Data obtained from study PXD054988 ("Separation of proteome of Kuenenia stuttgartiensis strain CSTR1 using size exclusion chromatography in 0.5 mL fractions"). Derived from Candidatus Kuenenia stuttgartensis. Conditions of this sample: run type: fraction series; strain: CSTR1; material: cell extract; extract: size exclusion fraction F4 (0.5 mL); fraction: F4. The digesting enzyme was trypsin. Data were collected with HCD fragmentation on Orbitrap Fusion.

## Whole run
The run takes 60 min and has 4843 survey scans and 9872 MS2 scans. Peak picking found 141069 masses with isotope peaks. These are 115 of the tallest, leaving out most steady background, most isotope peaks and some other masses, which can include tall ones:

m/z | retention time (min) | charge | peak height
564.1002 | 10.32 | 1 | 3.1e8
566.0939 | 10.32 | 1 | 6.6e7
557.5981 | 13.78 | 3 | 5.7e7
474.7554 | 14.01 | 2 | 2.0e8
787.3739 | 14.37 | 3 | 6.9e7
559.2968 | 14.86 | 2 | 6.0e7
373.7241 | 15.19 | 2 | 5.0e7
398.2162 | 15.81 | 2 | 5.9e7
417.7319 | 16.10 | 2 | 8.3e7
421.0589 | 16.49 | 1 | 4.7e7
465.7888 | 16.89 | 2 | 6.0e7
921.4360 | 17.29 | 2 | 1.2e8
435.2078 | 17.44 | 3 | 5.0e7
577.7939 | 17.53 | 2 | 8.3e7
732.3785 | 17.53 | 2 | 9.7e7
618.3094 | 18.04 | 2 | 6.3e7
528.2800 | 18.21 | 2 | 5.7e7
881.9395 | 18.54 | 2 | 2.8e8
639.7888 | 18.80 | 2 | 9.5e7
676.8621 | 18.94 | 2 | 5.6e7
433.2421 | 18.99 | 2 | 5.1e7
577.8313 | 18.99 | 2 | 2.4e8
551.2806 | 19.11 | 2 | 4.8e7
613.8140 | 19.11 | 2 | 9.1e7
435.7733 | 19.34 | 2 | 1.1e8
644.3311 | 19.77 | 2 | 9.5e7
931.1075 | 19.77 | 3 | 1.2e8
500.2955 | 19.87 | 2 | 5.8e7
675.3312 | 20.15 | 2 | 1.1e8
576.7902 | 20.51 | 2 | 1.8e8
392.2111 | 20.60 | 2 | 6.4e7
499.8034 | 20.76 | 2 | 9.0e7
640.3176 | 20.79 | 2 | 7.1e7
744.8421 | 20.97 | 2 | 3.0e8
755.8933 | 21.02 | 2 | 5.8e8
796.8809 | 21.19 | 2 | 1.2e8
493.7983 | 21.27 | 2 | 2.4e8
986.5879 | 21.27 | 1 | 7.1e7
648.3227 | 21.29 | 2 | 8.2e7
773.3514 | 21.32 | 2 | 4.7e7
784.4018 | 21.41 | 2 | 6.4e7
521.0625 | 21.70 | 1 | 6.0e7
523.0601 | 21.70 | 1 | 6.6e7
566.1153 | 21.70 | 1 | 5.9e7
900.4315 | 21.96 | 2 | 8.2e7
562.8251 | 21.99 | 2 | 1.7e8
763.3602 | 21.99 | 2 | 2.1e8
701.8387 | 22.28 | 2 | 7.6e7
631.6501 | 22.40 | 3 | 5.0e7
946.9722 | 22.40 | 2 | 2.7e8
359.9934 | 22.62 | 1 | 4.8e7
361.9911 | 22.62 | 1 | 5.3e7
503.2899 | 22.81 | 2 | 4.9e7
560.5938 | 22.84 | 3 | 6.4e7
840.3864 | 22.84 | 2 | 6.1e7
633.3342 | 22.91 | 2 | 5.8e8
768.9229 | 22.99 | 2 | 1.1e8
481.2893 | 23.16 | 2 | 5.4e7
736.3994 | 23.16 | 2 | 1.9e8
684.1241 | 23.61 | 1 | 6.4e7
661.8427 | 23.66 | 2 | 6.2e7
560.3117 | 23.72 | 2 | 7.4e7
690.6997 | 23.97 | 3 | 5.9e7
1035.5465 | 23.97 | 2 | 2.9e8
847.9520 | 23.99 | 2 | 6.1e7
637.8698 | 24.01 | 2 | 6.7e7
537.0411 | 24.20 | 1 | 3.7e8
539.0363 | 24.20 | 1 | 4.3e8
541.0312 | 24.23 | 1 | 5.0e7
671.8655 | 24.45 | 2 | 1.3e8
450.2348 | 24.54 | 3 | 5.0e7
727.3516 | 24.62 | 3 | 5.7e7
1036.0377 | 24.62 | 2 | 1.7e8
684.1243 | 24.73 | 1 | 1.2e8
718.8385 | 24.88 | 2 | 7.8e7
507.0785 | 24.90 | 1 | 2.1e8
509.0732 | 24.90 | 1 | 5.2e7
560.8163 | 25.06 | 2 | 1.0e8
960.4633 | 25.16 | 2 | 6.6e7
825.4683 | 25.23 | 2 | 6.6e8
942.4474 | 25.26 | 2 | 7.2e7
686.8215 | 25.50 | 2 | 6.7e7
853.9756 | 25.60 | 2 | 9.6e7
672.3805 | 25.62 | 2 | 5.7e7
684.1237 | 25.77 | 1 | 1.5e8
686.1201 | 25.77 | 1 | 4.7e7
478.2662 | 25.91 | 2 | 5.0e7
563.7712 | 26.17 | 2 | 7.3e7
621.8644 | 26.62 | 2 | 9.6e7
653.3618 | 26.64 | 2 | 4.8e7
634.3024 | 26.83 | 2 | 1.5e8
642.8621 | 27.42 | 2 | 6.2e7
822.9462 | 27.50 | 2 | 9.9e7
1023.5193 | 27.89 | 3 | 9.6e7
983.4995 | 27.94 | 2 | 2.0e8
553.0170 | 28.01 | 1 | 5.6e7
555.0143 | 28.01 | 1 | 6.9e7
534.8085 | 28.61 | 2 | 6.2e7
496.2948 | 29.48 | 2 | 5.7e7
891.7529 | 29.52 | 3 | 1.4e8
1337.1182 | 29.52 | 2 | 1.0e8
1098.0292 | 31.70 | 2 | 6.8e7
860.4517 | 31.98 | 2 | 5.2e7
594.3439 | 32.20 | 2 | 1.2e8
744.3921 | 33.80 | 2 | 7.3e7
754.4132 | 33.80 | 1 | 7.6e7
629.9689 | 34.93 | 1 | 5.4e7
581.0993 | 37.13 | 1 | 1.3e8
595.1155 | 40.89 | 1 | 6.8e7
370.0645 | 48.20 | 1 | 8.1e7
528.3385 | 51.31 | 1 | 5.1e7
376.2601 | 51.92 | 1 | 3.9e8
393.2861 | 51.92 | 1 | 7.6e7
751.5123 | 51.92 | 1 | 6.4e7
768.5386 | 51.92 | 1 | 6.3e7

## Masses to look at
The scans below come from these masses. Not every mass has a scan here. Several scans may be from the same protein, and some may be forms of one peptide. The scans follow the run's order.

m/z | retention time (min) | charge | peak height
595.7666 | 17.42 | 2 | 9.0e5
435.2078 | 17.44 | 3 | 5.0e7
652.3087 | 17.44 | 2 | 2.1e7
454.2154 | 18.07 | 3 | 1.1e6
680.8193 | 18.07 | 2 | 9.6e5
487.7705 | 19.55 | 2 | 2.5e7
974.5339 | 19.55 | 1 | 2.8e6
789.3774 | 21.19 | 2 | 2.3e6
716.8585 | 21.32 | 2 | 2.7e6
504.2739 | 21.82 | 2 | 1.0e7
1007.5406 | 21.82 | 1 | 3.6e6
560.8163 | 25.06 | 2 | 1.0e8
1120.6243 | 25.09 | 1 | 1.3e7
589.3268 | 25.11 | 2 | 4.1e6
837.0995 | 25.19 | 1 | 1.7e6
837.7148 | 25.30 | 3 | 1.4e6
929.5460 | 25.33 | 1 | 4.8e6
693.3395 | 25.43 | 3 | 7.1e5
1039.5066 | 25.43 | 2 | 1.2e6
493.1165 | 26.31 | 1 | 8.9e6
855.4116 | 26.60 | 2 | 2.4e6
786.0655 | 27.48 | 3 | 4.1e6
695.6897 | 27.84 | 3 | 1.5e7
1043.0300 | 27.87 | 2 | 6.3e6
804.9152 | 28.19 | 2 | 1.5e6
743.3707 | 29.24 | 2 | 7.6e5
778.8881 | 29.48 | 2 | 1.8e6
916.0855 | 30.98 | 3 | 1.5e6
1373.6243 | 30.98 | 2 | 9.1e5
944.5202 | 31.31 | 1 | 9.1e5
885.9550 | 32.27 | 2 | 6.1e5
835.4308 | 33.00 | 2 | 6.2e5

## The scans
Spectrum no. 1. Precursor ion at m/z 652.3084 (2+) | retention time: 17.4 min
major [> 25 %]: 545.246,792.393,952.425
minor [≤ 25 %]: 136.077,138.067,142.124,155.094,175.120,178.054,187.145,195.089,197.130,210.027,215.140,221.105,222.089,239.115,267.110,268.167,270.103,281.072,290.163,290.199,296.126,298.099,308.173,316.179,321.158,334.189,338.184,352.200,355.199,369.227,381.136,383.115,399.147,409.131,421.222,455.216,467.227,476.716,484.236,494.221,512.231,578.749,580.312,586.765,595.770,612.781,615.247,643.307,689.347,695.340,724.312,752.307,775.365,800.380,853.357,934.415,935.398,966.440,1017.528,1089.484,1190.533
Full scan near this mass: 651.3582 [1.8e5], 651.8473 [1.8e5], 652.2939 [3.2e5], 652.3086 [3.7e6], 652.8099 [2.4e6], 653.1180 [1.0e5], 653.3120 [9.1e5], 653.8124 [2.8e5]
Shortlist: {"ITHC(cam)PDLEYR": 0.99}
Source protein: Glutamate synthase (NADPH) large chain (KsCSTR_24380, Q1Q3W5, Kuenenia stuttgartiensis)
Labelled peaks: 136.077 imm Y | 175.120 y1 | 187.145 a2 | 197.130 b2-18 | 215.140 b2 | 221.105 TH-18 internal | 239.115 TH internal | 270.103 HC(cam)-28 internal | 298.099 HC(cam) internal | 321.158 y2-17 | 334.189 b3-18 | 338.184 y2 | 352.200 b3 | 381.136 THC(cam)-18 internal | 399.147 THC(cam) internal | 455.216 PDLE internal | 467.227 y3 | 476.716 y7^2+ | 484.236 a4 | 494.221 b4-18 | 512.231 b4 | 545.246 y8^2+ | 580.312 y4 | 586.765 y9-18^2+ | 595.770 y9^2+ | 643.307 parent-18^2+ | 695.340 y5 | 724.312 b6 | 775.365 y6-17 | 792.393 y6 | 934.415 y7-18 | 935.398 y7-17 | 952.425 y7 | 966.440 b8 | 1089.484 y8 | 1190.533 y9

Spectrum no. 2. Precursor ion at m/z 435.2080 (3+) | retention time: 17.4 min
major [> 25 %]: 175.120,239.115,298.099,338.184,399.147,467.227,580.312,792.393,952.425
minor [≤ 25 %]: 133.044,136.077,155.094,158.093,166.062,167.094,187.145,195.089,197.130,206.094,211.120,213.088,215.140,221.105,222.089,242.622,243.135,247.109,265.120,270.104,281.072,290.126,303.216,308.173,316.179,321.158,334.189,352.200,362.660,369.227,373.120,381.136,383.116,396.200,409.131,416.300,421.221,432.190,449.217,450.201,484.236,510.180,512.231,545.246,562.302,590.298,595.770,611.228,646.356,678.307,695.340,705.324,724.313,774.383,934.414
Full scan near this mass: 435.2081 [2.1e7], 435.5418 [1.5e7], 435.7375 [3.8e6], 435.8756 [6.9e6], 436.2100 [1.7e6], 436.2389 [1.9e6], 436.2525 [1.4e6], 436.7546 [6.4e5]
Same neutral mass as scan 1, in a different charge state and at about the same time. Shared peaks include that scan's y2, y3, y4, y5, y6, y7, y8^2+ and y9^2+.
Shortlist: {"ITHC(cam)PDLEYR": 0.99}
Source protein: Glutamate synthase (NADPH) large chain (KsCSTR_24380, Q1Q3W5, Kuenenia stuttgartiensis)
Labelled peaks: 133.044 imm C(cam) | 136.077 imm Y | 158.093 y1-17 | 175.120 y1 | 187.145 a2 | 197.130 b2-18 | 211.120 TH-28 internal | 213.088 PD internal | 215.140 b2 | 221.105 TH-18 internal | 239.115 TH internal | 243.135 LE internal | 270.104 HC(cam)-28 internal | 298.099 HC(cam) internal | 321.158 y2-17 | 334.189 b3-18 | 338.184 y2 | 352.200 b3 | 362.660 b6^2+ | 373.120 C(cam)PD internal | 381.136 THC(cam)-18 internal | 399.147 THC(cam) internal | 449.217 y3-18 | 450.201 y3-17 | 467.227 y3 | 484.236 a4 | 510.180 HC(cam)PD internal | 512.231 b4 | 545.246 y8^2+ | 562.302 y4-18 | 580.312 y4 | 595.770 y9^2+ | 678.307 y5-17 | 695.340 y5 | 724.313 b6 | 774.383 y6-18 | 792.393 y6 | 934.414 y7-18 | 952.425 y7

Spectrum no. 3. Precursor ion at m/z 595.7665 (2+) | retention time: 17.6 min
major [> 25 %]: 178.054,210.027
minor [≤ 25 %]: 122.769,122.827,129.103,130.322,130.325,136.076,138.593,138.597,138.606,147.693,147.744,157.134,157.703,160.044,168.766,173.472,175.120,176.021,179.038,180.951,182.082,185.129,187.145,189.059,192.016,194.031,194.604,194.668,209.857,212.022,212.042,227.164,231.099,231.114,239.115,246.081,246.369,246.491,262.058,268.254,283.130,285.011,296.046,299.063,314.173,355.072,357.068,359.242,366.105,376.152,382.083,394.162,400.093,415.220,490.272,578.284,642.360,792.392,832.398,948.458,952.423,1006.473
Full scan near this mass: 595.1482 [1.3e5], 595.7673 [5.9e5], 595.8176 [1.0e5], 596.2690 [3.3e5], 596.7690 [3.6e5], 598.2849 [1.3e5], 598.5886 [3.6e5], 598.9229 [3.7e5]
Shortlist: unassigned

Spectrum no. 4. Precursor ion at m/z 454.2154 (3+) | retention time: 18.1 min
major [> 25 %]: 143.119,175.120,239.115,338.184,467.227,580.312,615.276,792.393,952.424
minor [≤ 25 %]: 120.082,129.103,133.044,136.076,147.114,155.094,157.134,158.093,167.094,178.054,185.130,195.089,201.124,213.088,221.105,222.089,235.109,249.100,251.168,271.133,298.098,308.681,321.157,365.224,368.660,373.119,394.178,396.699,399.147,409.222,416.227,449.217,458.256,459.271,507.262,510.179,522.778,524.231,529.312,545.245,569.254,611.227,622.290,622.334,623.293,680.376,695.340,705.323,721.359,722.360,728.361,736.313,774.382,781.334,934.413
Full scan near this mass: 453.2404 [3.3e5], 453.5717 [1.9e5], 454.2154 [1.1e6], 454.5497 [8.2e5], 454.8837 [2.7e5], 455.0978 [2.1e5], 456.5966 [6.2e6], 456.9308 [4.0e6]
Compared with scan 1, this peptide measures about 57.02 Da heavier. Shared peaks include that scan's y1, y2, y3, y4, y5, y6, y7 and y8^2+. Moved by the same mass: scan 1's b3 to 409.222, b4 to 569.254, b6 to 781.334.
Shortlist: {"(cam)-ITHC(cam)PDLEYR": 0.70, "another sequence or form": 0.30}
Source protein: Glutamate synthase (NADPH) large chain (KsCSTR_24380, Q1Q3W5, Kuenenia stuttgartiensis), if the peptide is right
Labelled peaks: 133.044 imm C(cam) | 136.076 imm Y | 143.119 a1 | 158.093 y1-17 | 175.120 y1 | 213.088 PD internal | 221.105 TH-18 internal | 239.115 TH internal | 298.098 HC(cam) internal | 321.157 y2-17 | 338.184 y2 | 373.119 C(cam)PD internal | 396.699 y6^2+ | 399.147 THC(cam) internal | 409.222 b3 | 449.217 y3-18 | 467.227 y3 | 510.179 HC(cam)PD internal | 545.245 y8^2+ | 569.254 b4 | 580.312 y4 | 695.340 y5 | 774.382 y6-18 | 781.334 b6 | 792.393 y6 | 934.413 y7-18 | 952.424 y7

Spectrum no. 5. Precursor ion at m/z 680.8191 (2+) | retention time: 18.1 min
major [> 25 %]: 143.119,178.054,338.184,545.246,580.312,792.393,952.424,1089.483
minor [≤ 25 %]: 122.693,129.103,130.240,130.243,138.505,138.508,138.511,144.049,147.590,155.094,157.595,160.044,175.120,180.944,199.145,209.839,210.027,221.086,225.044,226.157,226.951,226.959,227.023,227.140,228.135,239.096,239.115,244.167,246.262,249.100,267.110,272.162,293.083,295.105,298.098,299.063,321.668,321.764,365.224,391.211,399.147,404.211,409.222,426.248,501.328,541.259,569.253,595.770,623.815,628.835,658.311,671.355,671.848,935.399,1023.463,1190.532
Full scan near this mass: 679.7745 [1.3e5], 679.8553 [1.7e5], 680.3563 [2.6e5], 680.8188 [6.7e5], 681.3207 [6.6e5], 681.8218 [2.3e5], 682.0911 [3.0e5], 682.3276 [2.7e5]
Relative to scan 1, this peptide measures about 57.02 Da heavier. The peaks in common include that scan's y2, y4, y6, y7, y8, y8^2+, y9 and y9^2+. Moved by the same mass: scan 1's b2 to 272.162, b3 to 409.222, b4 to 569.253, b8 to 1023.463.
Shortlist: {"(cam)-ITHC(cam)PDLEYR": 0.85, "another sequence or form": 0.15}
Source protein: Glutamate synthase (NADPH) large chain (KsCSTR_24380, Q1Q3W5, Kuenenia stuttgartiensis)
Labelled peaks: 143.119 a1 | 175.120 y1 | 239.115 TH internal | 244.167 a2 | 272.162 b2 | 298.098 HC(cam) internal | 338.184 y2 | 391.211 b3-18 | 399.147 THC(cam) internal | 409.222 b3 | 541.259 a4 | 545.246 y8^2+ | 569.253 b4 | 580.312 y4 | 595.770 y9^2+ | 792.393 y6 | 935.399 y7-17 | 952.424 y7 | 1023.463 b8 | 1089.483 y8 | 1190.532 y9

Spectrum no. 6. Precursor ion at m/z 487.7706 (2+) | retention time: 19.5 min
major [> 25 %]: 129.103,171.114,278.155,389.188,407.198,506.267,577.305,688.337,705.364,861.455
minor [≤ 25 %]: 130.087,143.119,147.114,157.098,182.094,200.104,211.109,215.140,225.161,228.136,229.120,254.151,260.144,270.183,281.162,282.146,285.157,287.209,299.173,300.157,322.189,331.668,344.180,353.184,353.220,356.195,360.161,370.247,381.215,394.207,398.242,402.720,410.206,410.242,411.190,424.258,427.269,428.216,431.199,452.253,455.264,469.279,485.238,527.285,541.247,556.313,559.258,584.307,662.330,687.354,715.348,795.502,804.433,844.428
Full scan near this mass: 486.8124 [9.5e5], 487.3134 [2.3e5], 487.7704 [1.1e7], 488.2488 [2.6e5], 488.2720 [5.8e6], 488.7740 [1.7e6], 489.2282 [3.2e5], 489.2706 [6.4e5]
Shortlist: {"LGVQAVEMK": 0.99}
Source protein: Glutamate synthase (NADPH) large chain (KsCSTR_24380, Q1Q3W5, Kuenenia stuttgartiensis)
Labelled peaks: 129.103 y1-18 | 130.087 y1-17 | 143.119 a2 | 147.114 y1 | 157.098 GV internal | 171.114 b2 | 200.104 QA internal | 211.109 VE-18 internal | 228.136 VQ internal | 229.120 VE internal | 260.144 y2-18 | 270.183 b3 | 278.155 y2 | 282.146 AVE-18 internal | 285.157 GVQ internal | 299.173 VQA internal | 300.157 AVE internal | 344.180 y6-18^2+ | 353.184 y6^2+ | 356.195 GVQA internal | 360.161 VEM internal | 370.247 a4 | 381.215 b4-17 | 389.188 y3-18 | 394.207 y7-17^2+ | 398.242 b4 | 402.720 y7^2+ | 407.198 y3 | 428.216 QAVE internal | 431.199 AVEM internal | 452.253 b5-17 | 469.279 b5 | 506.267 y4 | 577.305 y5 | 687.354 y6-18 | 688.337 y6-17 | 705.364 y6 | 804.433 y7 | 844.428 y8-17 | 861.455 y8

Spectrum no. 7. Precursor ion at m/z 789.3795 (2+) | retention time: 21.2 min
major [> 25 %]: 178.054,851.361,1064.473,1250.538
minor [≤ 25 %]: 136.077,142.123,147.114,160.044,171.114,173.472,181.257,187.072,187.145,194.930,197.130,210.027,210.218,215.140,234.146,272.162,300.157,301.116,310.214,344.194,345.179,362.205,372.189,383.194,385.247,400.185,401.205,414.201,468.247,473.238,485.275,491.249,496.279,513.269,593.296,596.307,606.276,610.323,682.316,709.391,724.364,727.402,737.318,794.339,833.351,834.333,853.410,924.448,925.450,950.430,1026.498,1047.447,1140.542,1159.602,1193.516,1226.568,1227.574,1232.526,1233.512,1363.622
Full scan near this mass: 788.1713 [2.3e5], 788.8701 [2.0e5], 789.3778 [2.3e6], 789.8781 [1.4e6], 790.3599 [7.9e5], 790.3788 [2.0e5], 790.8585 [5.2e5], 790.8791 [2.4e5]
Shortlist: {"LTIGENVGGMDEQSK": 0.99}
Source protein: Glutamate synthase (NADPH) large chain (KsCSTR_24380, Q1Q3W5, Kuenenia stuttgartiensis)
Labelled peaks: 147.114 y1 | 171.114 IG internal | 187.072 GE internal | 187.145 a2 | 197.130 b2-18 | 215.140 b2 | 234.146 y2 | 272.162 TIG internal | 300.157 IGE internal | 301.116 GEN internal | 310.214 b3-18 | 344.194 y3-18 | 345.179 y3-17 | 362.205 y3 | 385.247 b4 | 400.185 GENV internal | 401.205 TIGE internal | 414.201 IGEN internal | 473.238 y4-18 | 491.249 y4 | 496.279 b5-18 | 606.276 y5 | 610.323 b6-18 | 682.316 y13^2+ | 709.391 b7-18 | 727.402 b7 | 737.318 y6 | 794.339 y7 | 833.351 y8-18 | 834.333 y8-17 | 851.361 y8 | 950.430 y9 | 1047.447 y10-17 | 1064.473 y10 | 1193.516 y11 | 1232.526 y12-18 | 1233.512 y12-17 | 1250.538 y12 | 1363.622 y13

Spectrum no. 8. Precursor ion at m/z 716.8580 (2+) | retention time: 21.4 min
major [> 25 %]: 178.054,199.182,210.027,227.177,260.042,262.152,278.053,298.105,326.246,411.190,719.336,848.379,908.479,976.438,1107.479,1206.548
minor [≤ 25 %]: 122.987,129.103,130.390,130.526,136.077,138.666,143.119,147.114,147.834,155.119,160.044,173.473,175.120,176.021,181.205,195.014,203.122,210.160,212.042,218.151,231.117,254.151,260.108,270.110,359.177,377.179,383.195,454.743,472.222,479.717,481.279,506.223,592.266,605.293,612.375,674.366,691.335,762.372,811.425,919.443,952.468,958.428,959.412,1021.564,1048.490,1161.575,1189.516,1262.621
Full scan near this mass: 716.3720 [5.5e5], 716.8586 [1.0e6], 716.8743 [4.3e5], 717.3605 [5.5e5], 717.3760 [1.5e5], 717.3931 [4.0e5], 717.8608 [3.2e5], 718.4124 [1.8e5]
Shortlist: {"LIVMQENVEDSR": 0.99}
Source protein: Glutamate synthase (NADPH) large chain (KsCSTR_24380, Q1Q3W5, Kuenenia stuttgartiensis)
Labelled peaks: 175.120 y1 | 199.182 a2 | 203.122 VM-28 internal | 227.177 b2 | 231.117 VM internal | 260.108 MQ internal | 262.152 y2 | 326.246 b3 | 359.177 VMQ internal | 377.179 y3 | 479.717 y8-18^2+ | 506.223 y4 | 605.293 y5 | 719.336 y6 | 848.379 y7 | 958.428 y8-18 | 959.412 y8-17 | 976.438 y8 | 1107.479 y9 | 1189.516 y10-17 | 1206.548 y10

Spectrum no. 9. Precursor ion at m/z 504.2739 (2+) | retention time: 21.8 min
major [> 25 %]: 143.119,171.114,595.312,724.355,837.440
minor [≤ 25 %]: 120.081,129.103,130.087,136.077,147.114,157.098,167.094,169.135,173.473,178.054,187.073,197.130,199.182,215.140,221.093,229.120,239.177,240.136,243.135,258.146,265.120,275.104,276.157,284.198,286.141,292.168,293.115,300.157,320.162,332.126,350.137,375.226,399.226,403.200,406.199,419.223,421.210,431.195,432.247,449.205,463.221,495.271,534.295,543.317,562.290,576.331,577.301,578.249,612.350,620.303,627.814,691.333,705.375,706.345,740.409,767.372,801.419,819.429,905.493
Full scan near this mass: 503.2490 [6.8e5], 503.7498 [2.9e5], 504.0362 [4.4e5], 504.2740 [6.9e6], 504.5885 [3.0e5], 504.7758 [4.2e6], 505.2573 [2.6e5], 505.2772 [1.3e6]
Shortlist: {"GILEYGVEK": 0.99}
Source protein: Glutamate synthase (NADPH) large chain (KsCSTR_24380, Q1Q3W5, Kuenenia stuttgartiensis)
Labelled peaks: 129.103 y1-18 | 130.087 y1-17 | 136.077 imm Y | 143.119 a2 | 147.114 y1 | 157.098 GV internal | 171.114 b2 | 215.140 LE-28 internal | 221.093 YG internal | 229.120 VE internal | 243.135 LE internal | 258.146 y2-18 | 265.120 EY-28 internal | 275.104 EY-18 internal | 276.157 y2 | 284.198 b3 | 286.141 GVE internal | 293.115 EY internal | 320.162 YGV internal | 332.126 EYG-18 internal | 350.137 EYG internal | 375.226 y3 | 406.199 LEY internal | 419.223 y7^2+ | 432.247 y4 | 449.205 EYGV internal | 463.221 LEYG internal | 495.271 parent-18^2+ | 577.301 y5-18 | 595.312 y5 | 706.345 y6-18 | 724.355 y6 | 819.429 y7-18 | 837.440 y7

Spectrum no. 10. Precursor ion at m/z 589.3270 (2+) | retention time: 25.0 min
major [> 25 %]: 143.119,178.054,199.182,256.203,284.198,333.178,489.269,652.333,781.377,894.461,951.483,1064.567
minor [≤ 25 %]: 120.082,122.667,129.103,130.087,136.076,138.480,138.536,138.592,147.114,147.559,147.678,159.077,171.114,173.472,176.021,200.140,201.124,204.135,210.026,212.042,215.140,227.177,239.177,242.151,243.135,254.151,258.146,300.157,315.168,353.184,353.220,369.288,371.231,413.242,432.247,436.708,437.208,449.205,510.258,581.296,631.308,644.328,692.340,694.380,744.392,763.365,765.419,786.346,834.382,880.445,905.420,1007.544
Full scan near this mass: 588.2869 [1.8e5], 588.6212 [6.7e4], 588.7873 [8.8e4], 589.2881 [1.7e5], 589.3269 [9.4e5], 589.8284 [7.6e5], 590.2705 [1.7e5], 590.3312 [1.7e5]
Against scan 9, this peptide measures about 170.11 Da heavier. Shared peaks include that scan's y1. Shifted by that mass: scan 9's y6 to 894.461 (y7 here), y7 to 1007.544 (y8 here).
Shortlist: {"LGILEYGVE(cam)K": 0.75, "another sequence or form": 0.25}
Source protein: Glutamate synthase (NADPH) large chain (KsCSTR_24380, Q1Q3W5, Kuenenia stuttgartiensis), if the peptide is right
Labelled peaks: 129.103 y1-18 | 130.087 y1-17 | 136.076 imm Y | 143.119 a2 | 147.114 y1 | 171.114 b2 | 199.182 IL-28 internal | 215.140 LE-28 internal | 227.177 IL internal | 243.135 LE internal | 256.203 a3 | 284.198 b3 | 315.168 y2-18 | 333.178 y2 | 413.242 GILE internal | 432.247 y3 | 449.205 EYGV internal | 489.269 y4 | 652.333 y5 | 763.365 y6-18 | 781.377 y6 | 894.461 y7 | 1007.544 y8 | 1064.567 y9

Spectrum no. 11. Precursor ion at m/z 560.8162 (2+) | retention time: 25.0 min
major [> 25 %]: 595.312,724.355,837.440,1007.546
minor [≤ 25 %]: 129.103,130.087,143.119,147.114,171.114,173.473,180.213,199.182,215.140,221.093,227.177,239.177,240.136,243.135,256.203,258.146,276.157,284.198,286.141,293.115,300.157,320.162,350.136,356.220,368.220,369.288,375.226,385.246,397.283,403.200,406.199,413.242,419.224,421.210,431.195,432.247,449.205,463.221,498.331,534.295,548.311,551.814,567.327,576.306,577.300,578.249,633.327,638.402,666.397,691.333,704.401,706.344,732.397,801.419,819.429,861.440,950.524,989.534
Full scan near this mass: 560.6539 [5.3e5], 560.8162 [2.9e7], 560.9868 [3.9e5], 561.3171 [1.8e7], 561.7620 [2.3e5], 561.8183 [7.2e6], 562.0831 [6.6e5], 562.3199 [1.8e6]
Against scan 9, this peptide measures about 113.08 Da heavier. Shared peaks include scan 9's y1, y2, y3, y4, y5, y6, y7 and y7^2+. Moved by the same mass: that scan's b2 to 284.198 (b3 here), b3 to 397.283 (b4 here).
Shortlist: {"LGILEYGVEK": 0.99}
Source protein: Glutamate synthase (NADPH) large chain (KsCSTR_24380, Q1Q3W5, Kuenenia stuttgartiensis)
Labelled peaks: 129.103 y1-18 | 130.087 y1-17 | 143.119 a2 | 147.114 y1 | 171.114 b2 | 199.182 IL-28 internal | 215.140 LE-28 internal | 221.093 YG internal | 227.177 IL internal | 243.135 LE internal | 256.203 a3 | 258.146 y2-18 | 276.157 y2 | 284.198 b3 | 286.141 GVE internal | 293.115 EY internal | 320.162 YGV internal | 350.136 EYG internal | 356.220 ILE internal | 369.288 a4 | 375.226 y3 | 397.283 b4 | 406.199 LEY internal | 413.242 GILE internal | 419.224 y7^2+ | 432.247 y4 | 449.205 EYGV internal | 463.221 LEYG internal | 551.814 parent-18^2+ | 577.300 y5-18 | 595.312 y5 | 706.344 y6-18 | 724.355 y6 | 819.429 y7-18 | 837.440 y7 | 950.524 y8 | 989.534 y9-18 | 1007.546 y9

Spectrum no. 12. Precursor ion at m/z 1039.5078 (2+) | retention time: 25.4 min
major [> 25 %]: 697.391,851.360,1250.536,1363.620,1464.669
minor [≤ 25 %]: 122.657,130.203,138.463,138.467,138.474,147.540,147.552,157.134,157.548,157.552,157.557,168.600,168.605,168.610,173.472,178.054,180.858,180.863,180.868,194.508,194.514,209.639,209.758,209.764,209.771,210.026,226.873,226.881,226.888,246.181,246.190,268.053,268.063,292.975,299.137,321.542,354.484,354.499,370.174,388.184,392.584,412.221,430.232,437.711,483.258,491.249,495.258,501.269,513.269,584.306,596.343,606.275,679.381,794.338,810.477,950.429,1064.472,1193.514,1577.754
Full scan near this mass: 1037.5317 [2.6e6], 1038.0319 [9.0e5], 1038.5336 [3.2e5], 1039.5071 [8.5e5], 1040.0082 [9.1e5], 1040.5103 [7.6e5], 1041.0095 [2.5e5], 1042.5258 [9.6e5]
Relative to scan 7, the neutral mass is about 500.26 Da heavier. Shared peaks include that scan's y5, y7, y8, y9, y10, y11, y12 and y13.
Shortlist: {"AISGTALTIGENVGGMDEQSK": 0.99}
Source protein: Glutamate synthase (NADPH) large chain (KsCSTR_24380, Q1Q3W5, Kuenenia stuttgartiensis)
Labelled peaks: 157.134 a2 | 412.221 b5-18 | 430.232 b5 | 483.258 b6-18 | 491.249 y4 | 501.269 b6 | 596.343 b7-18 | 606.275 y5 | 697.391 b8-18 | 794.338 y7 | 810.477 b9-18 | 851.360 y8 | 950.429 y9 | 1064.472 y10 | 1193.514 y11 | 1250.536 y12 | 1363.620 y13 | 1464.669 y14 | 1577.754 y15

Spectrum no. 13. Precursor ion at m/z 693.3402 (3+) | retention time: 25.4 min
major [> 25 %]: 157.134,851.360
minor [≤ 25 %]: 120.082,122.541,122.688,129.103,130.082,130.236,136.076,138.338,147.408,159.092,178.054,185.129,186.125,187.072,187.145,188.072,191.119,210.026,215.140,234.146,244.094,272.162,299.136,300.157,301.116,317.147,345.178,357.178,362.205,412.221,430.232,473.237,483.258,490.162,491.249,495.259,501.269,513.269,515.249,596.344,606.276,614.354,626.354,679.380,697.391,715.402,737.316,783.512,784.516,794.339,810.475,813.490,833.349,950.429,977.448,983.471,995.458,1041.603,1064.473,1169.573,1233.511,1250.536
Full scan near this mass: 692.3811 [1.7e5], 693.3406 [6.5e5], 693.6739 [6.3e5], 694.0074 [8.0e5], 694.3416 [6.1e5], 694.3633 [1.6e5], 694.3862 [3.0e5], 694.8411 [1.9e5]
The same neutral mass as scan 12, at another charge and at about the same time. Shared peaks include that scan's b6, y4, y5, y7, y8, y9, y10 and y12.
Shortlist: {"AISGTALTIGENVGGMDEQSK": 0.99}
Source protein: Glutamate synthase (NADPH) large chain (KsCSTR_24380, Q1Q3W5, Kuenenia stuttgartiensis)
Labelled peaks: 129.103 y1-18 | 157.134 a2 | 185.129 b2 | 187.072 GE internal | 187.145 LT-28 internal | 215.140 LT internal | 234.146 y2 | 244.094 EN internal | 272.162 b3 | 300.157 IGE internal | 301.116 GEN internal | 317.147 SGTA internal | 345.178 y3-17 | 362.205 y3 | 412.221 b5-18 | 430.232 b5 | 473.237 y4-18 | 483.258 b6-18 | 491.249 y4 | 501.269 b6 | 596.344 b7-18 | 606.276 y5 | 614.354 b7 | 697.391 b8-18 | 715.402 b8 | 737.316 y6 | 794.339 y7 | 810.475 b9-18 | 833.349 y8-18 | 851.360 y8 | 950.429 y9 | 1064.473 y10 | 1233.511 y12-17 | 1250.536 y12

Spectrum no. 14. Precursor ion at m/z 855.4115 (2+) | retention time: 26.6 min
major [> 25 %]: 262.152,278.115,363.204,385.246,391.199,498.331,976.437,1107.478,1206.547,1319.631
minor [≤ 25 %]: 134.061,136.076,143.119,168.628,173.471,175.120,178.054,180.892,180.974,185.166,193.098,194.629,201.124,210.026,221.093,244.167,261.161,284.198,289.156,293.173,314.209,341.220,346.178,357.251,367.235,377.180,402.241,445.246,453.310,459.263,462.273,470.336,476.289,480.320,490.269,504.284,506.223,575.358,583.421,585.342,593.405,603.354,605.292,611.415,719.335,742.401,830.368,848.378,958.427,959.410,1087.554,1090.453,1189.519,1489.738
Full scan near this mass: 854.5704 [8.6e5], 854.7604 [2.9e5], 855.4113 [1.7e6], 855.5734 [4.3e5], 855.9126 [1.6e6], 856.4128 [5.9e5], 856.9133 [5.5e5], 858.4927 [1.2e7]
Compared with scan 8, the neutral mass is about 277.11 Da heavier. The peaks in common include scan 8's y3, y4, y5, y6, y7, y8, y9 and y10. Moved by the same mass: that scan's b2 to 504.284 (b5 here), b3 to 603.354 (b6 here).
Shortlist: {"GYGLIVMQENVEDSR": 0.99}
Source protein: Glutamate synthase (NADPH) large chain (KsCSTR_24380, Q1Q3W5, Kuenenia stuttgartiensis)
Labelled peaks: 136.076 imm Y | 175.120 y1 | 193.098 a2 | 221.093 b2 | 262.152 y2 | 278.115 b3 | 284.198 GLI internal | 363.204 a4 | 377.180 y3 | 391.199 b4 | 476.289 a5 | 504.284 b5 | 506.223 y4 | 575.358 a6 | 585.342 b6-18 | 603.354 b6 | 605.292 y5 | 719.335 y6 | 830.368 y7-18 | 848.378 y7 | 958.427 y8-18 | 959.410 y8-17 | 976.437 y8 | 1090.453 y9-17 | 1107.478 y9 | 1189.519 y10-17 | 1206.547 y10 | 1319.631 y11 | 1489.738 y13

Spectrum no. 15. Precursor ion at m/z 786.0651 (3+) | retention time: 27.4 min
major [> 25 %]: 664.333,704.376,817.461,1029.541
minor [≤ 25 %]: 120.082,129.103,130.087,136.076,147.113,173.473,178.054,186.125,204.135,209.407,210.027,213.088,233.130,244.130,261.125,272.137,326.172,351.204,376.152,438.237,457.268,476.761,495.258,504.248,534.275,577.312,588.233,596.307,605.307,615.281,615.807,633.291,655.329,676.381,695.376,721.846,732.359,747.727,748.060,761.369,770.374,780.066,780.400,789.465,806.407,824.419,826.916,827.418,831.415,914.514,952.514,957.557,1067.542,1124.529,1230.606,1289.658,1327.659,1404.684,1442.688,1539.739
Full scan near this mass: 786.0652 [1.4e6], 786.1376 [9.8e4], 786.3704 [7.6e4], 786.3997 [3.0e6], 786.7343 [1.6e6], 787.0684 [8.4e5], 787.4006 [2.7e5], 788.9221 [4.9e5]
Shortlist: {"DRGYIVLPDPYDKEVTGSFGK": 0.99}
Source protein: Glutamate synthase (NADPH) large chain (KsCSTR_24380, Q1Q3W5, Kuenenia stuttgartiensis)
Labelled peaks: 120.082 imm F | 129.103 y1-18 | 130.087 y1-17 | 136.076 imm Y | 147.113 y1 | 186.125 y2-18 | 204.135 y2 | 213.088 PD internal | 233.130 PY-28 internal | 244.130 DK internal | 261.125 PY internal | 272.137 b2 | 326.172 LPD internal | 351.204 y3 | 376.152 DPY internal | 438.237 y4 | 476.761 y9^2+ | 495.258 y5 | 504.248 PYDK internal | 534.275 y10^2+ | 577.312 a5 | 588.233 PDPYD internal | 596.307 y6 | 605.307 b5 | 615.807 y11^2+ | 633.291 PYDKE internal | 655.329 y12-18^2+ | 664.333 y12^2+ | 676.381 a6 | 695.376 y7 | 704.376 b6 | 721.846 y13^2+ | 732.359 PYDKEV internal | 747.727 y20^3+ | 748.060 y20^3+ M+1 | 761.369 y14-18^2+ | 770.374 y14^2+ | 780.066 parent-18^3+ | 780.400 parent-17^3+ | 789.465 a7 | 806.407 y8-18 | 817.461 b7 | 824.419 y8 | 826.916 y15^2+ | 827.418 y15^2+ M+1 | 831.415 b14^2+ | 914.514 b8 | 952.514 y9 | 1029.541 b9 | 1067.542 y10 | 1230.606 y11 | 1289.658 b11 | 1327.659 y12 | 1404.684 b12 | 1442.688 y13 | 1539.739 y14

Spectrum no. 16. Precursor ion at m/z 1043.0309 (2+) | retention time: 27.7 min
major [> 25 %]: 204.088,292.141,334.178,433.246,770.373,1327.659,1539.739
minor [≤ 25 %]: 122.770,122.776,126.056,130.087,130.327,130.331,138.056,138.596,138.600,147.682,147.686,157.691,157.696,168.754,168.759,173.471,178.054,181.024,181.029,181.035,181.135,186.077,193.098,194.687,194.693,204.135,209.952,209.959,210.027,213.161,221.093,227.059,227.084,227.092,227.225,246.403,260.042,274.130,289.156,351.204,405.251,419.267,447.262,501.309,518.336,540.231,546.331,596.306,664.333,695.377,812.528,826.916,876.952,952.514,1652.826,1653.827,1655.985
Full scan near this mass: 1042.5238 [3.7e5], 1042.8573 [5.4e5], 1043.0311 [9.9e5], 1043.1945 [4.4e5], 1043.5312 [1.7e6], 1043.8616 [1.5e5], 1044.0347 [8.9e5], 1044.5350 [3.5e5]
Relative to scan 15, the neutral mass is about 271.13 Da lighter. Recurring here: scan 15's y6, y7, y9, y12, y12^2+, y14, y14^2+ and y15^2+. Shifted by that mass: scan 15's b5 to 334.178 (b3 here), b6 to 433.246 (b4 here), b7 to 546.331 (b5 here).
Shortlist: {"GYIVLPDPYDKEVTGSFGK": 0.99}
Source protein: Glutamate synthase (NADPH) large chain (KsCSTR_24380, Q1Q3W5, Kuenenia stuttgartiensis)
Labelled peaks: 130.087 y1-17 | 193.098 a2 | 204.135 y2 | 213.161 IV internal | 221.093 b2 | 334.178 b3 | 351.204 y3 | 405.251 a4 | 433.246 b4 | 518.336 a5 | 546.331 b5 | 596.306 y6 | 664.333 y12^2+ | 695.377 y7 | 770.373 y14^2+ | 826.916 y15^2+ | 952.514 y9 | 1327.659 y12 | 1539.739 y14 | 1652.826 y15 | 1653.827 y15 M+1

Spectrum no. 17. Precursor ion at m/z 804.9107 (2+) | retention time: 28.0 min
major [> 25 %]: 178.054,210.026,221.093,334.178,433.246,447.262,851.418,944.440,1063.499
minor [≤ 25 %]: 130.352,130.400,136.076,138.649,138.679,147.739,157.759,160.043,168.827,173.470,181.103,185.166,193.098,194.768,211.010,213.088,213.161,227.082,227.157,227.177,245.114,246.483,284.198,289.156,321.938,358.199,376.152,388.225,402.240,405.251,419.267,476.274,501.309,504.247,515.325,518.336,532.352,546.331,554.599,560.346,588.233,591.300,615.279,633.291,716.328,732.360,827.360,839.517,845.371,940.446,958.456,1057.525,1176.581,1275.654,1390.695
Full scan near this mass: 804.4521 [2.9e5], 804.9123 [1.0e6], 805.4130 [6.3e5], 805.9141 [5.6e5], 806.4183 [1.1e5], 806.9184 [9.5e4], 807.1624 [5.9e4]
Compared with scan 16, this peptide measures about 476.24 Da lighter. The peaks in common include that scan's b2, b3, b4 and b5. Moved by the same mass: that scan's y9 to 476.274 (y4 here), y12 to 851.418 (y7 here), y14 to 1063.499 (y9 here), y15 to 1176.581 (y10 here).
Shortlist: {"GYIVLPDPYDKEVT": 0.99}
Source protein: Glutamate synthase (NADPH) large chain (KsCSTR_24380, Q1Q3W5, Kuenenia stuttgartiensis)
Labelled peaks: 136.076 imm Y | 193.098 a2 | 221.093 b2 | 334.178 b3 | 376.152 DPY internal | 405.251 a4 | 433.246 b4 | 476.274 y4 | 504.247 PYDK internal | 518.336 a5 | 546.331 b5 | 588.233 PDPYD internal | 591.300 y5 | 633.291 PYDKE internal | 716.328 PDPYDK internal | 732.360 PYDKEV internal | 851.418 y7 | 1063.499 y9 | 1176.581 y10 | 1275.654 y11 | 1390.695 b12

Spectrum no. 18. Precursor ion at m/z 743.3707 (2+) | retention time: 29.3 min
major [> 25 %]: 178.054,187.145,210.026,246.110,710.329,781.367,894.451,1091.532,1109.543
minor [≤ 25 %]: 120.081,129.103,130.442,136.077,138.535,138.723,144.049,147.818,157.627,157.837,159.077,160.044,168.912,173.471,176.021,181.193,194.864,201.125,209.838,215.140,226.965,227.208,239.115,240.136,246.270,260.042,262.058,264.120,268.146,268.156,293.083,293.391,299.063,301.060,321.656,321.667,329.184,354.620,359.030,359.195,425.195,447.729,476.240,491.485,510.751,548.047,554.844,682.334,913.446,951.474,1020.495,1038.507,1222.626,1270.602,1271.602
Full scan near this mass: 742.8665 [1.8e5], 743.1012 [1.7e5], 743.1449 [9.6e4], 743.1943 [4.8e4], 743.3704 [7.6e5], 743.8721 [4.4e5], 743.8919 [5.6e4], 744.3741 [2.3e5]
Shortlist: {"THWDGLAIGSAISGT": 0.99}
Source protein: Glutamate synthase (NADPH) large chain (KsCSTR_24380, Q1Q3W5, Kuenenia stuttgartiensis)
Labelled peaks: 159.077 y2-18 | 201.125 IS internal | 239.115 b2 | 246.110 y3-18 | 264.120 y3 | 329.184 AIGS internal | 359.195 y4-18 | 425.195 b3 | 447.729 b8^2+ | 476.240 b9^2+ | 510.751 b10-18^2+ | 682.334 a6 | 710.329 b6 | 781.367 b7 | 894.451 b8 | 951.474 b9 | 1020.495 b10-18 | 1038.507 b10 | 1091.532 b11-18 | 1109.543 b11 | 1222.626 b12

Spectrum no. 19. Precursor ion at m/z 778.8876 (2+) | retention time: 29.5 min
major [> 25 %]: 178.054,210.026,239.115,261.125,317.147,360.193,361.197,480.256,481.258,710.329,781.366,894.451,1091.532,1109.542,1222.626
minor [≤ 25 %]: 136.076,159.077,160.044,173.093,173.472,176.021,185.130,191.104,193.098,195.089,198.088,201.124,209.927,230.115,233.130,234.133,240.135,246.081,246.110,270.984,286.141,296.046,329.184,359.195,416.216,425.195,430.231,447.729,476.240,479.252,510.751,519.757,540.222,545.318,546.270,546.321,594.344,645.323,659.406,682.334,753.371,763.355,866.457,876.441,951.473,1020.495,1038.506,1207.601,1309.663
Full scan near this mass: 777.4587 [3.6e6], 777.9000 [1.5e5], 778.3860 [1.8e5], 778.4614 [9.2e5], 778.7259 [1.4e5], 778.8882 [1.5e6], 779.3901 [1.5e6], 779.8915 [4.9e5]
Compared with scan 18, the neutral mass is about 71.03 Da heavier. The peaks in common include scan 18's b7, b8, b8^2+, b9, b9^2+, b10, b11 and b12.
Shortlist: {"THWDGLAIGSAISGTA": 0.99}
Source protein: Glutamate synthase (NADPH) large chain (KsCSTR_24380, Q1Q3W5, Kuenenia stuttgartiensis)
Labelled peaks: 159.077 SA internal | 173.093 y2-18 | 185.130 LA internal | 191.104 y2 | 201.124 IS internal | 230.115 y3-18 | 239.115 b2 | 246.110 SGT internal | 286.141 DGL internal | 317.147 y4-18 | 329.184 AIGS internal | 359.195 SAIS internal | 425.195 b3 | 430.231 y5-18 | 447.729 b8^2+ | 476.240 b9^2+ | 510.751 b10-18^2+ | 519.757 b10^2+ | 540.222 b4 | 546.270 b11-18^2+ | 645.323 y8-18 | 682.334 a6 | 710.329 b6 | 753.371 a7 | 763.355 b7-18 | 781.366 b7 | 866.457 a8 | 876.441 b8-18 | 894.451 b8 | 951.473 b9 | 1020.495 b10-18 | 1038.506 b10 | 1091.532 b11-18 | 1109.542 b11 | 1222.626 b12 | 1309.663 b13

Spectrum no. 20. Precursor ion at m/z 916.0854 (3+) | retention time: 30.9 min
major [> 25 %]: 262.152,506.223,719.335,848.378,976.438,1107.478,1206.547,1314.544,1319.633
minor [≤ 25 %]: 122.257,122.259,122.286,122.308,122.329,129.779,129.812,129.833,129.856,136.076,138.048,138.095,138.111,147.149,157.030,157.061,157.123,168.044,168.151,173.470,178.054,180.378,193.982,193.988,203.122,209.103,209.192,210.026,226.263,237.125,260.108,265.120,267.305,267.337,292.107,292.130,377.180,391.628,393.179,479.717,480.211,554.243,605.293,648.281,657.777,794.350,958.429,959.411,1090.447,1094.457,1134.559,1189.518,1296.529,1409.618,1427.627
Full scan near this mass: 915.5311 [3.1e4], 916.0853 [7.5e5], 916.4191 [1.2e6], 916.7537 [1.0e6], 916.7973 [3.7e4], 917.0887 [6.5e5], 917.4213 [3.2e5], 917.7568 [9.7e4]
Relative to scan 14, the neutral mass is about 1036.43 Da heavier. Recurring here: that scan's y4, y5, y6, y7, y8, y9, y10 and y11. Moved by the same mass: that scan's b3 to 1314.544 (b11 here), b4 to 1427.627 (b12 here).
Shortlist: {"TYQSWQQDGYGLIVMQENVEDSR": 0.99}
Source protein: Glutamate synthase (NADPH) large chain (KsCSTR_24380, Q1Q3W5, Kuenenia stuttgartiensis)
Labelled peaks: 136.076 imm Y | 237.125 a2 | 260.108 MQ internal | 262.152 y2 | 265.120 b2 | 292.130 YQ internal | 377.180 y3 | 393.179 b3 | 479.717 y8-18^2+ | 480.211 b4 | 506.223 y4 | 554.243 y9^2+ | 605.293 y5 | 648.281 b5-18 | 719.335 y6 | 794.350 b6 | 848.378 y7 | 958.429 y8-18 | 959.411 y8-17 | 976.438 y8 | 1090.447 y9-17 | 1094.457 b9 | 1107.478 y9 | 1189.518 y10-17 | 1206.547 y10 | 1296.529 b11-18 | 1314.544 b11 | 1319.633 y11 | 1409.618 b12-18 | 1427.627 b12

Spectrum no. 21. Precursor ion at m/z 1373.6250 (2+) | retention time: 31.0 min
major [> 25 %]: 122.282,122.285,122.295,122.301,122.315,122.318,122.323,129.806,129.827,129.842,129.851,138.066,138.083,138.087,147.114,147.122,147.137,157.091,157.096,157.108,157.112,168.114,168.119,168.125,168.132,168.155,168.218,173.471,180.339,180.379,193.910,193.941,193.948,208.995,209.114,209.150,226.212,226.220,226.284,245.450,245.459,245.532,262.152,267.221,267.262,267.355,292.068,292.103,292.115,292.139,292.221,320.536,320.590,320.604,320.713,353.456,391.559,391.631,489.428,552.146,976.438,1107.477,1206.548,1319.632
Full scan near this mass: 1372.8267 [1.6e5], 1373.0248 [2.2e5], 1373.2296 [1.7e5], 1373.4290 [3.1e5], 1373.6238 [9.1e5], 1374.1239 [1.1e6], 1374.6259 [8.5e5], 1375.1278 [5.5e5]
The same neutral mass as scan 20, at another charge and at about the same time. The peaks in common include scan 20's y2, y8, y9, y10 and y11.
Shortlist: {"TYQSWQQDGYGLIVMQENVEDSR": 0.60, "another sequence or form": 0.40}
Source protein: Glutamate synthase (NADPH) large chain (KsCSTR_24380, Q1Q3W5, Kuenenia stuttgartiensis), if the peptide is right
Labelled peaks: 157.108 y1-18 | 262.152 y2 | 976.438 y8 | 1107.477 y9 | 1206.548 y10 | 1319.632 y11

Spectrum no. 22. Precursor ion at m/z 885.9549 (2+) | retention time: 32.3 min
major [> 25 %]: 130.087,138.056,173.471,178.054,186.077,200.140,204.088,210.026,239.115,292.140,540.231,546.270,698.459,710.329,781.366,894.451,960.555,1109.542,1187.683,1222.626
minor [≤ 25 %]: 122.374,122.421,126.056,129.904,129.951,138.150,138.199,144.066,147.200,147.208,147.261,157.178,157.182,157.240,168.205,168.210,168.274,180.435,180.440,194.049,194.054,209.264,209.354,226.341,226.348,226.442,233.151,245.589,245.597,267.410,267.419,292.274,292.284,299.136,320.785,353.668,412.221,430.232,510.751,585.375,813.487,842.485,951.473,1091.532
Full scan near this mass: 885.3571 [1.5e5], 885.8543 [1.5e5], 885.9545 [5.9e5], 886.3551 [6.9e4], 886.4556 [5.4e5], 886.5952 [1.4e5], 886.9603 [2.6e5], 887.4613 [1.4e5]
Relative to scan 19, this peptide measures about 214.13 Da heavier. Shared peaks include scan 19's b2, b6, b7, b8, b9, b11 and b12.
Shortlist: {"THWDGLAIGSAISGTALT": 0.90}
Source protein: Glutamate synthase (NADPH) large chain (KsCSTR_24380, Q1Q3W5, Kuenenia stuttgartiensis)
Labelled peaks: 233.151 y2 | 239.115 b2 | 510.751 b10-18^2+ | 546.270 b11-18^2+ | 710.329 b6 | 781.366 b7 | 894.451 b8 | 951.473 b9 | 1091.532 b11-18 | 1109.542 b11 | 1222.626 b12

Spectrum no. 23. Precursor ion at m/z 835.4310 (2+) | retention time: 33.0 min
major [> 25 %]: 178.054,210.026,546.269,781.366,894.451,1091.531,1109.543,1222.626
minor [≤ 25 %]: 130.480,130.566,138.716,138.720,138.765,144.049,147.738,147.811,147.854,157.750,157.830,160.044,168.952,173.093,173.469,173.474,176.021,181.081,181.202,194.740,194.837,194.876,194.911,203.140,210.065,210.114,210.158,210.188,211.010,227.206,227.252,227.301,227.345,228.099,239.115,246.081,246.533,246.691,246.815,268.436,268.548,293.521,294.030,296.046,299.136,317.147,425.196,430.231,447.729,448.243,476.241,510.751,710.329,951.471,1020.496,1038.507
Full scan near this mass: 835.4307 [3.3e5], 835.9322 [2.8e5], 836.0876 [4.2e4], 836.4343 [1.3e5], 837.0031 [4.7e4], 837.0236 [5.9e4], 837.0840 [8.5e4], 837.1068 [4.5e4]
Compared with scan 22, the neutral mass is about 101.05 Da lighter. The peaks in common include scan 22's b2, b6, b7, b8, b9, b11 and b12.
Shortlist: {"THWDGLAIGSAISGTAL": 0.99}
Source protein: Glutamate synthase (NADPH) large chain (KsCSTR_24380, Q1Q3W5, Kuenenia stuttgartiensis)
Labelled peaks: 203.140 y2 | 239.115 b2 | 317.147 SGTA internal | 425.196 b3 | 430.231 y5-18 | 447.729 b8^2+ | 448.243 y5 | 476.241 b9^2+ | 510.751 b10-18^2+ | 546.269 b11-18^2+ | 710.329 b6 | 781.366 b7 | 894.451 b8 | 951.471 b9 | 1020.496 b10-18 | 1038.507 b10 | 1091.531 b11-18 | 1109.543 b11 | 1222.626 b12

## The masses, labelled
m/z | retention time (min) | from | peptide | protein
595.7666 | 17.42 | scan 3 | unknown | -
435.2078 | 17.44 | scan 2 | ITHC(cam)PDLEYR | Glutamate synthase (NADPH) large chain (Q1Q3W5)
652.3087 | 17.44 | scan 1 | ITHC(cam)PDLEYR | Glutamate synthase (NADPH) large chain (Q1Q3W5)
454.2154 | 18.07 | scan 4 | (cam)-ITHC(cam)PDLEYR (uncertain) | Glutamate synthase (NADPH) large chain (Q1Q3W5), if the peptide is right
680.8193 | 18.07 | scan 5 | (cam)-ITHC(cam)PDLEYR | Glutamate synthase (NADPH) large chain (Q1Q3W5)
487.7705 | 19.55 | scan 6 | LGVQAVEMK | Glutamate synthase (NADPH) large chain (Q1Q3W5)
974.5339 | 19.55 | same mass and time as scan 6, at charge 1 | LGVQAVEMK | Glutamate synthase (NADPH) large chain (Q1Q3W5)
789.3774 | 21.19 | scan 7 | LTIGENVGGMDEQSK | Glutamate synthase (NADPH) large chain (Q1Q3W5)
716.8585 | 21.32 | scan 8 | LIVMQENVEDSR | Glutamate synthase (NADPH) large chain (Q1Q3W5)
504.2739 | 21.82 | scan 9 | GILEYGVEK | Glutamate synthase (NADPH) large chain (Q1Q3W5)
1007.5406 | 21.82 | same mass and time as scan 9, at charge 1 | GILEYGVEK | Glutamate synthase (NADPH) large chain (Q1Q3W5)
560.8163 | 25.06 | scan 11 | LGILEYGVEK | Glutamate synthase (NADPH) large chain (Q1Q3W5)
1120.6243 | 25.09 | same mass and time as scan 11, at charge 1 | LGILEYGVEK | Glutamate synthase (NADPH) large chain (Q1Q3W5)
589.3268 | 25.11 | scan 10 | LGILEYGVE(cam)K (uncertain) | Glutamate synthase (NADPH) large chain (Q1Q3W5), if the peptide is right
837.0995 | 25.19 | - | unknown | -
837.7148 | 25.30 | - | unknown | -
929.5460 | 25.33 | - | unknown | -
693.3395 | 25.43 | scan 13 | AISGTALTIGENVGGMDEQSK | Glutamate synthase (NADPH) large chain (Q1Q3W5)
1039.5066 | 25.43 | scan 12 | AISGTALTIGENVGGMDEQSK | Glutamate synthase (NADPH) large chain (Q1Q3W5)
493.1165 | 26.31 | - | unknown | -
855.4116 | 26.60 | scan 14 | GYGLIVMQENVEDSR | Glutamate synthase (NADPH) large chain (Q1Q3W5)
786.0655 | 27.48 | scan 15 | DRGYIVLPDPYDKEVTGSFGK | Glutamate synthase (NADPH) large chain (Q1Q3W5)
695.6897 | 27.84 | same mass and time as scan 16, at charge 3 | GYIVLPDPYDKEVTGSFGK | Glutamate synthase (NADPH) large chain (Q1Q3W5)
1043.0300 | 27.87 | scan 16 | GYIVLPDPYDKEVTGSFGK | Glutamate synthase (NADPH) large chain (Q1Q3W5)
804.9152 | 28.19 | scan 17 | GYIVLPDPYDKEVT | Glutamate synthase (NADPH) large chain (Q1Q3W5)
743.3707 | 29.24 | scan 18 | THWDGLAIGSAISGT | Glutamate synthase (NADPH) large chain (Q1Q3W5)
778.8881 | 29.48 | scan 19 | THWDGLAIGSAISGTA | Glutamate synthase (NADPH) large chain (Q1Q3W5)
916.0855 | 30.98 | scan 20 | TYQSWQQDGYGLIVMQENVEDSR | Glutamate synthase (NADPH) large chain (Q1Q3W5)
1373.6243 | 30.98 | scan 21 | TYQSWQQDGYGLIVMQENVEDSR (uncertain) | Glutamate synthase (NADPH) large chain (Q1Q3W5), if the peptide is right
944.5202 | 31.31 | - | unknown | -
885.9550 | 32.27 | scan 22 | THWDGLAIGSAISGTALT | Glutamate synthase (NADPH) large chain (Q1Q3W5)
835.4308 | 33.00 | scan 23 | THWDGLAIGSAISGTAL | Glutamate synthase (NADPH) large chain (Q1Q3W5)

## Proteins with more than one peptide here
- Scans 1, 2, 5, 6, 7, 8, 9, 11, 12, 13, 14, 15, 16, 17, 18, 19, 20, 22 and 23: 16 peptides of Glutamate synthase (NADPH) large chain (KsCSTR_24380, Q1Q3W5, Kuenenia stuttgartiensis). These scans cover residues 131-161, 167-176, 179-220 and 245-265 of its 579 residues. Scans 4, 10 and 21 may belong here too.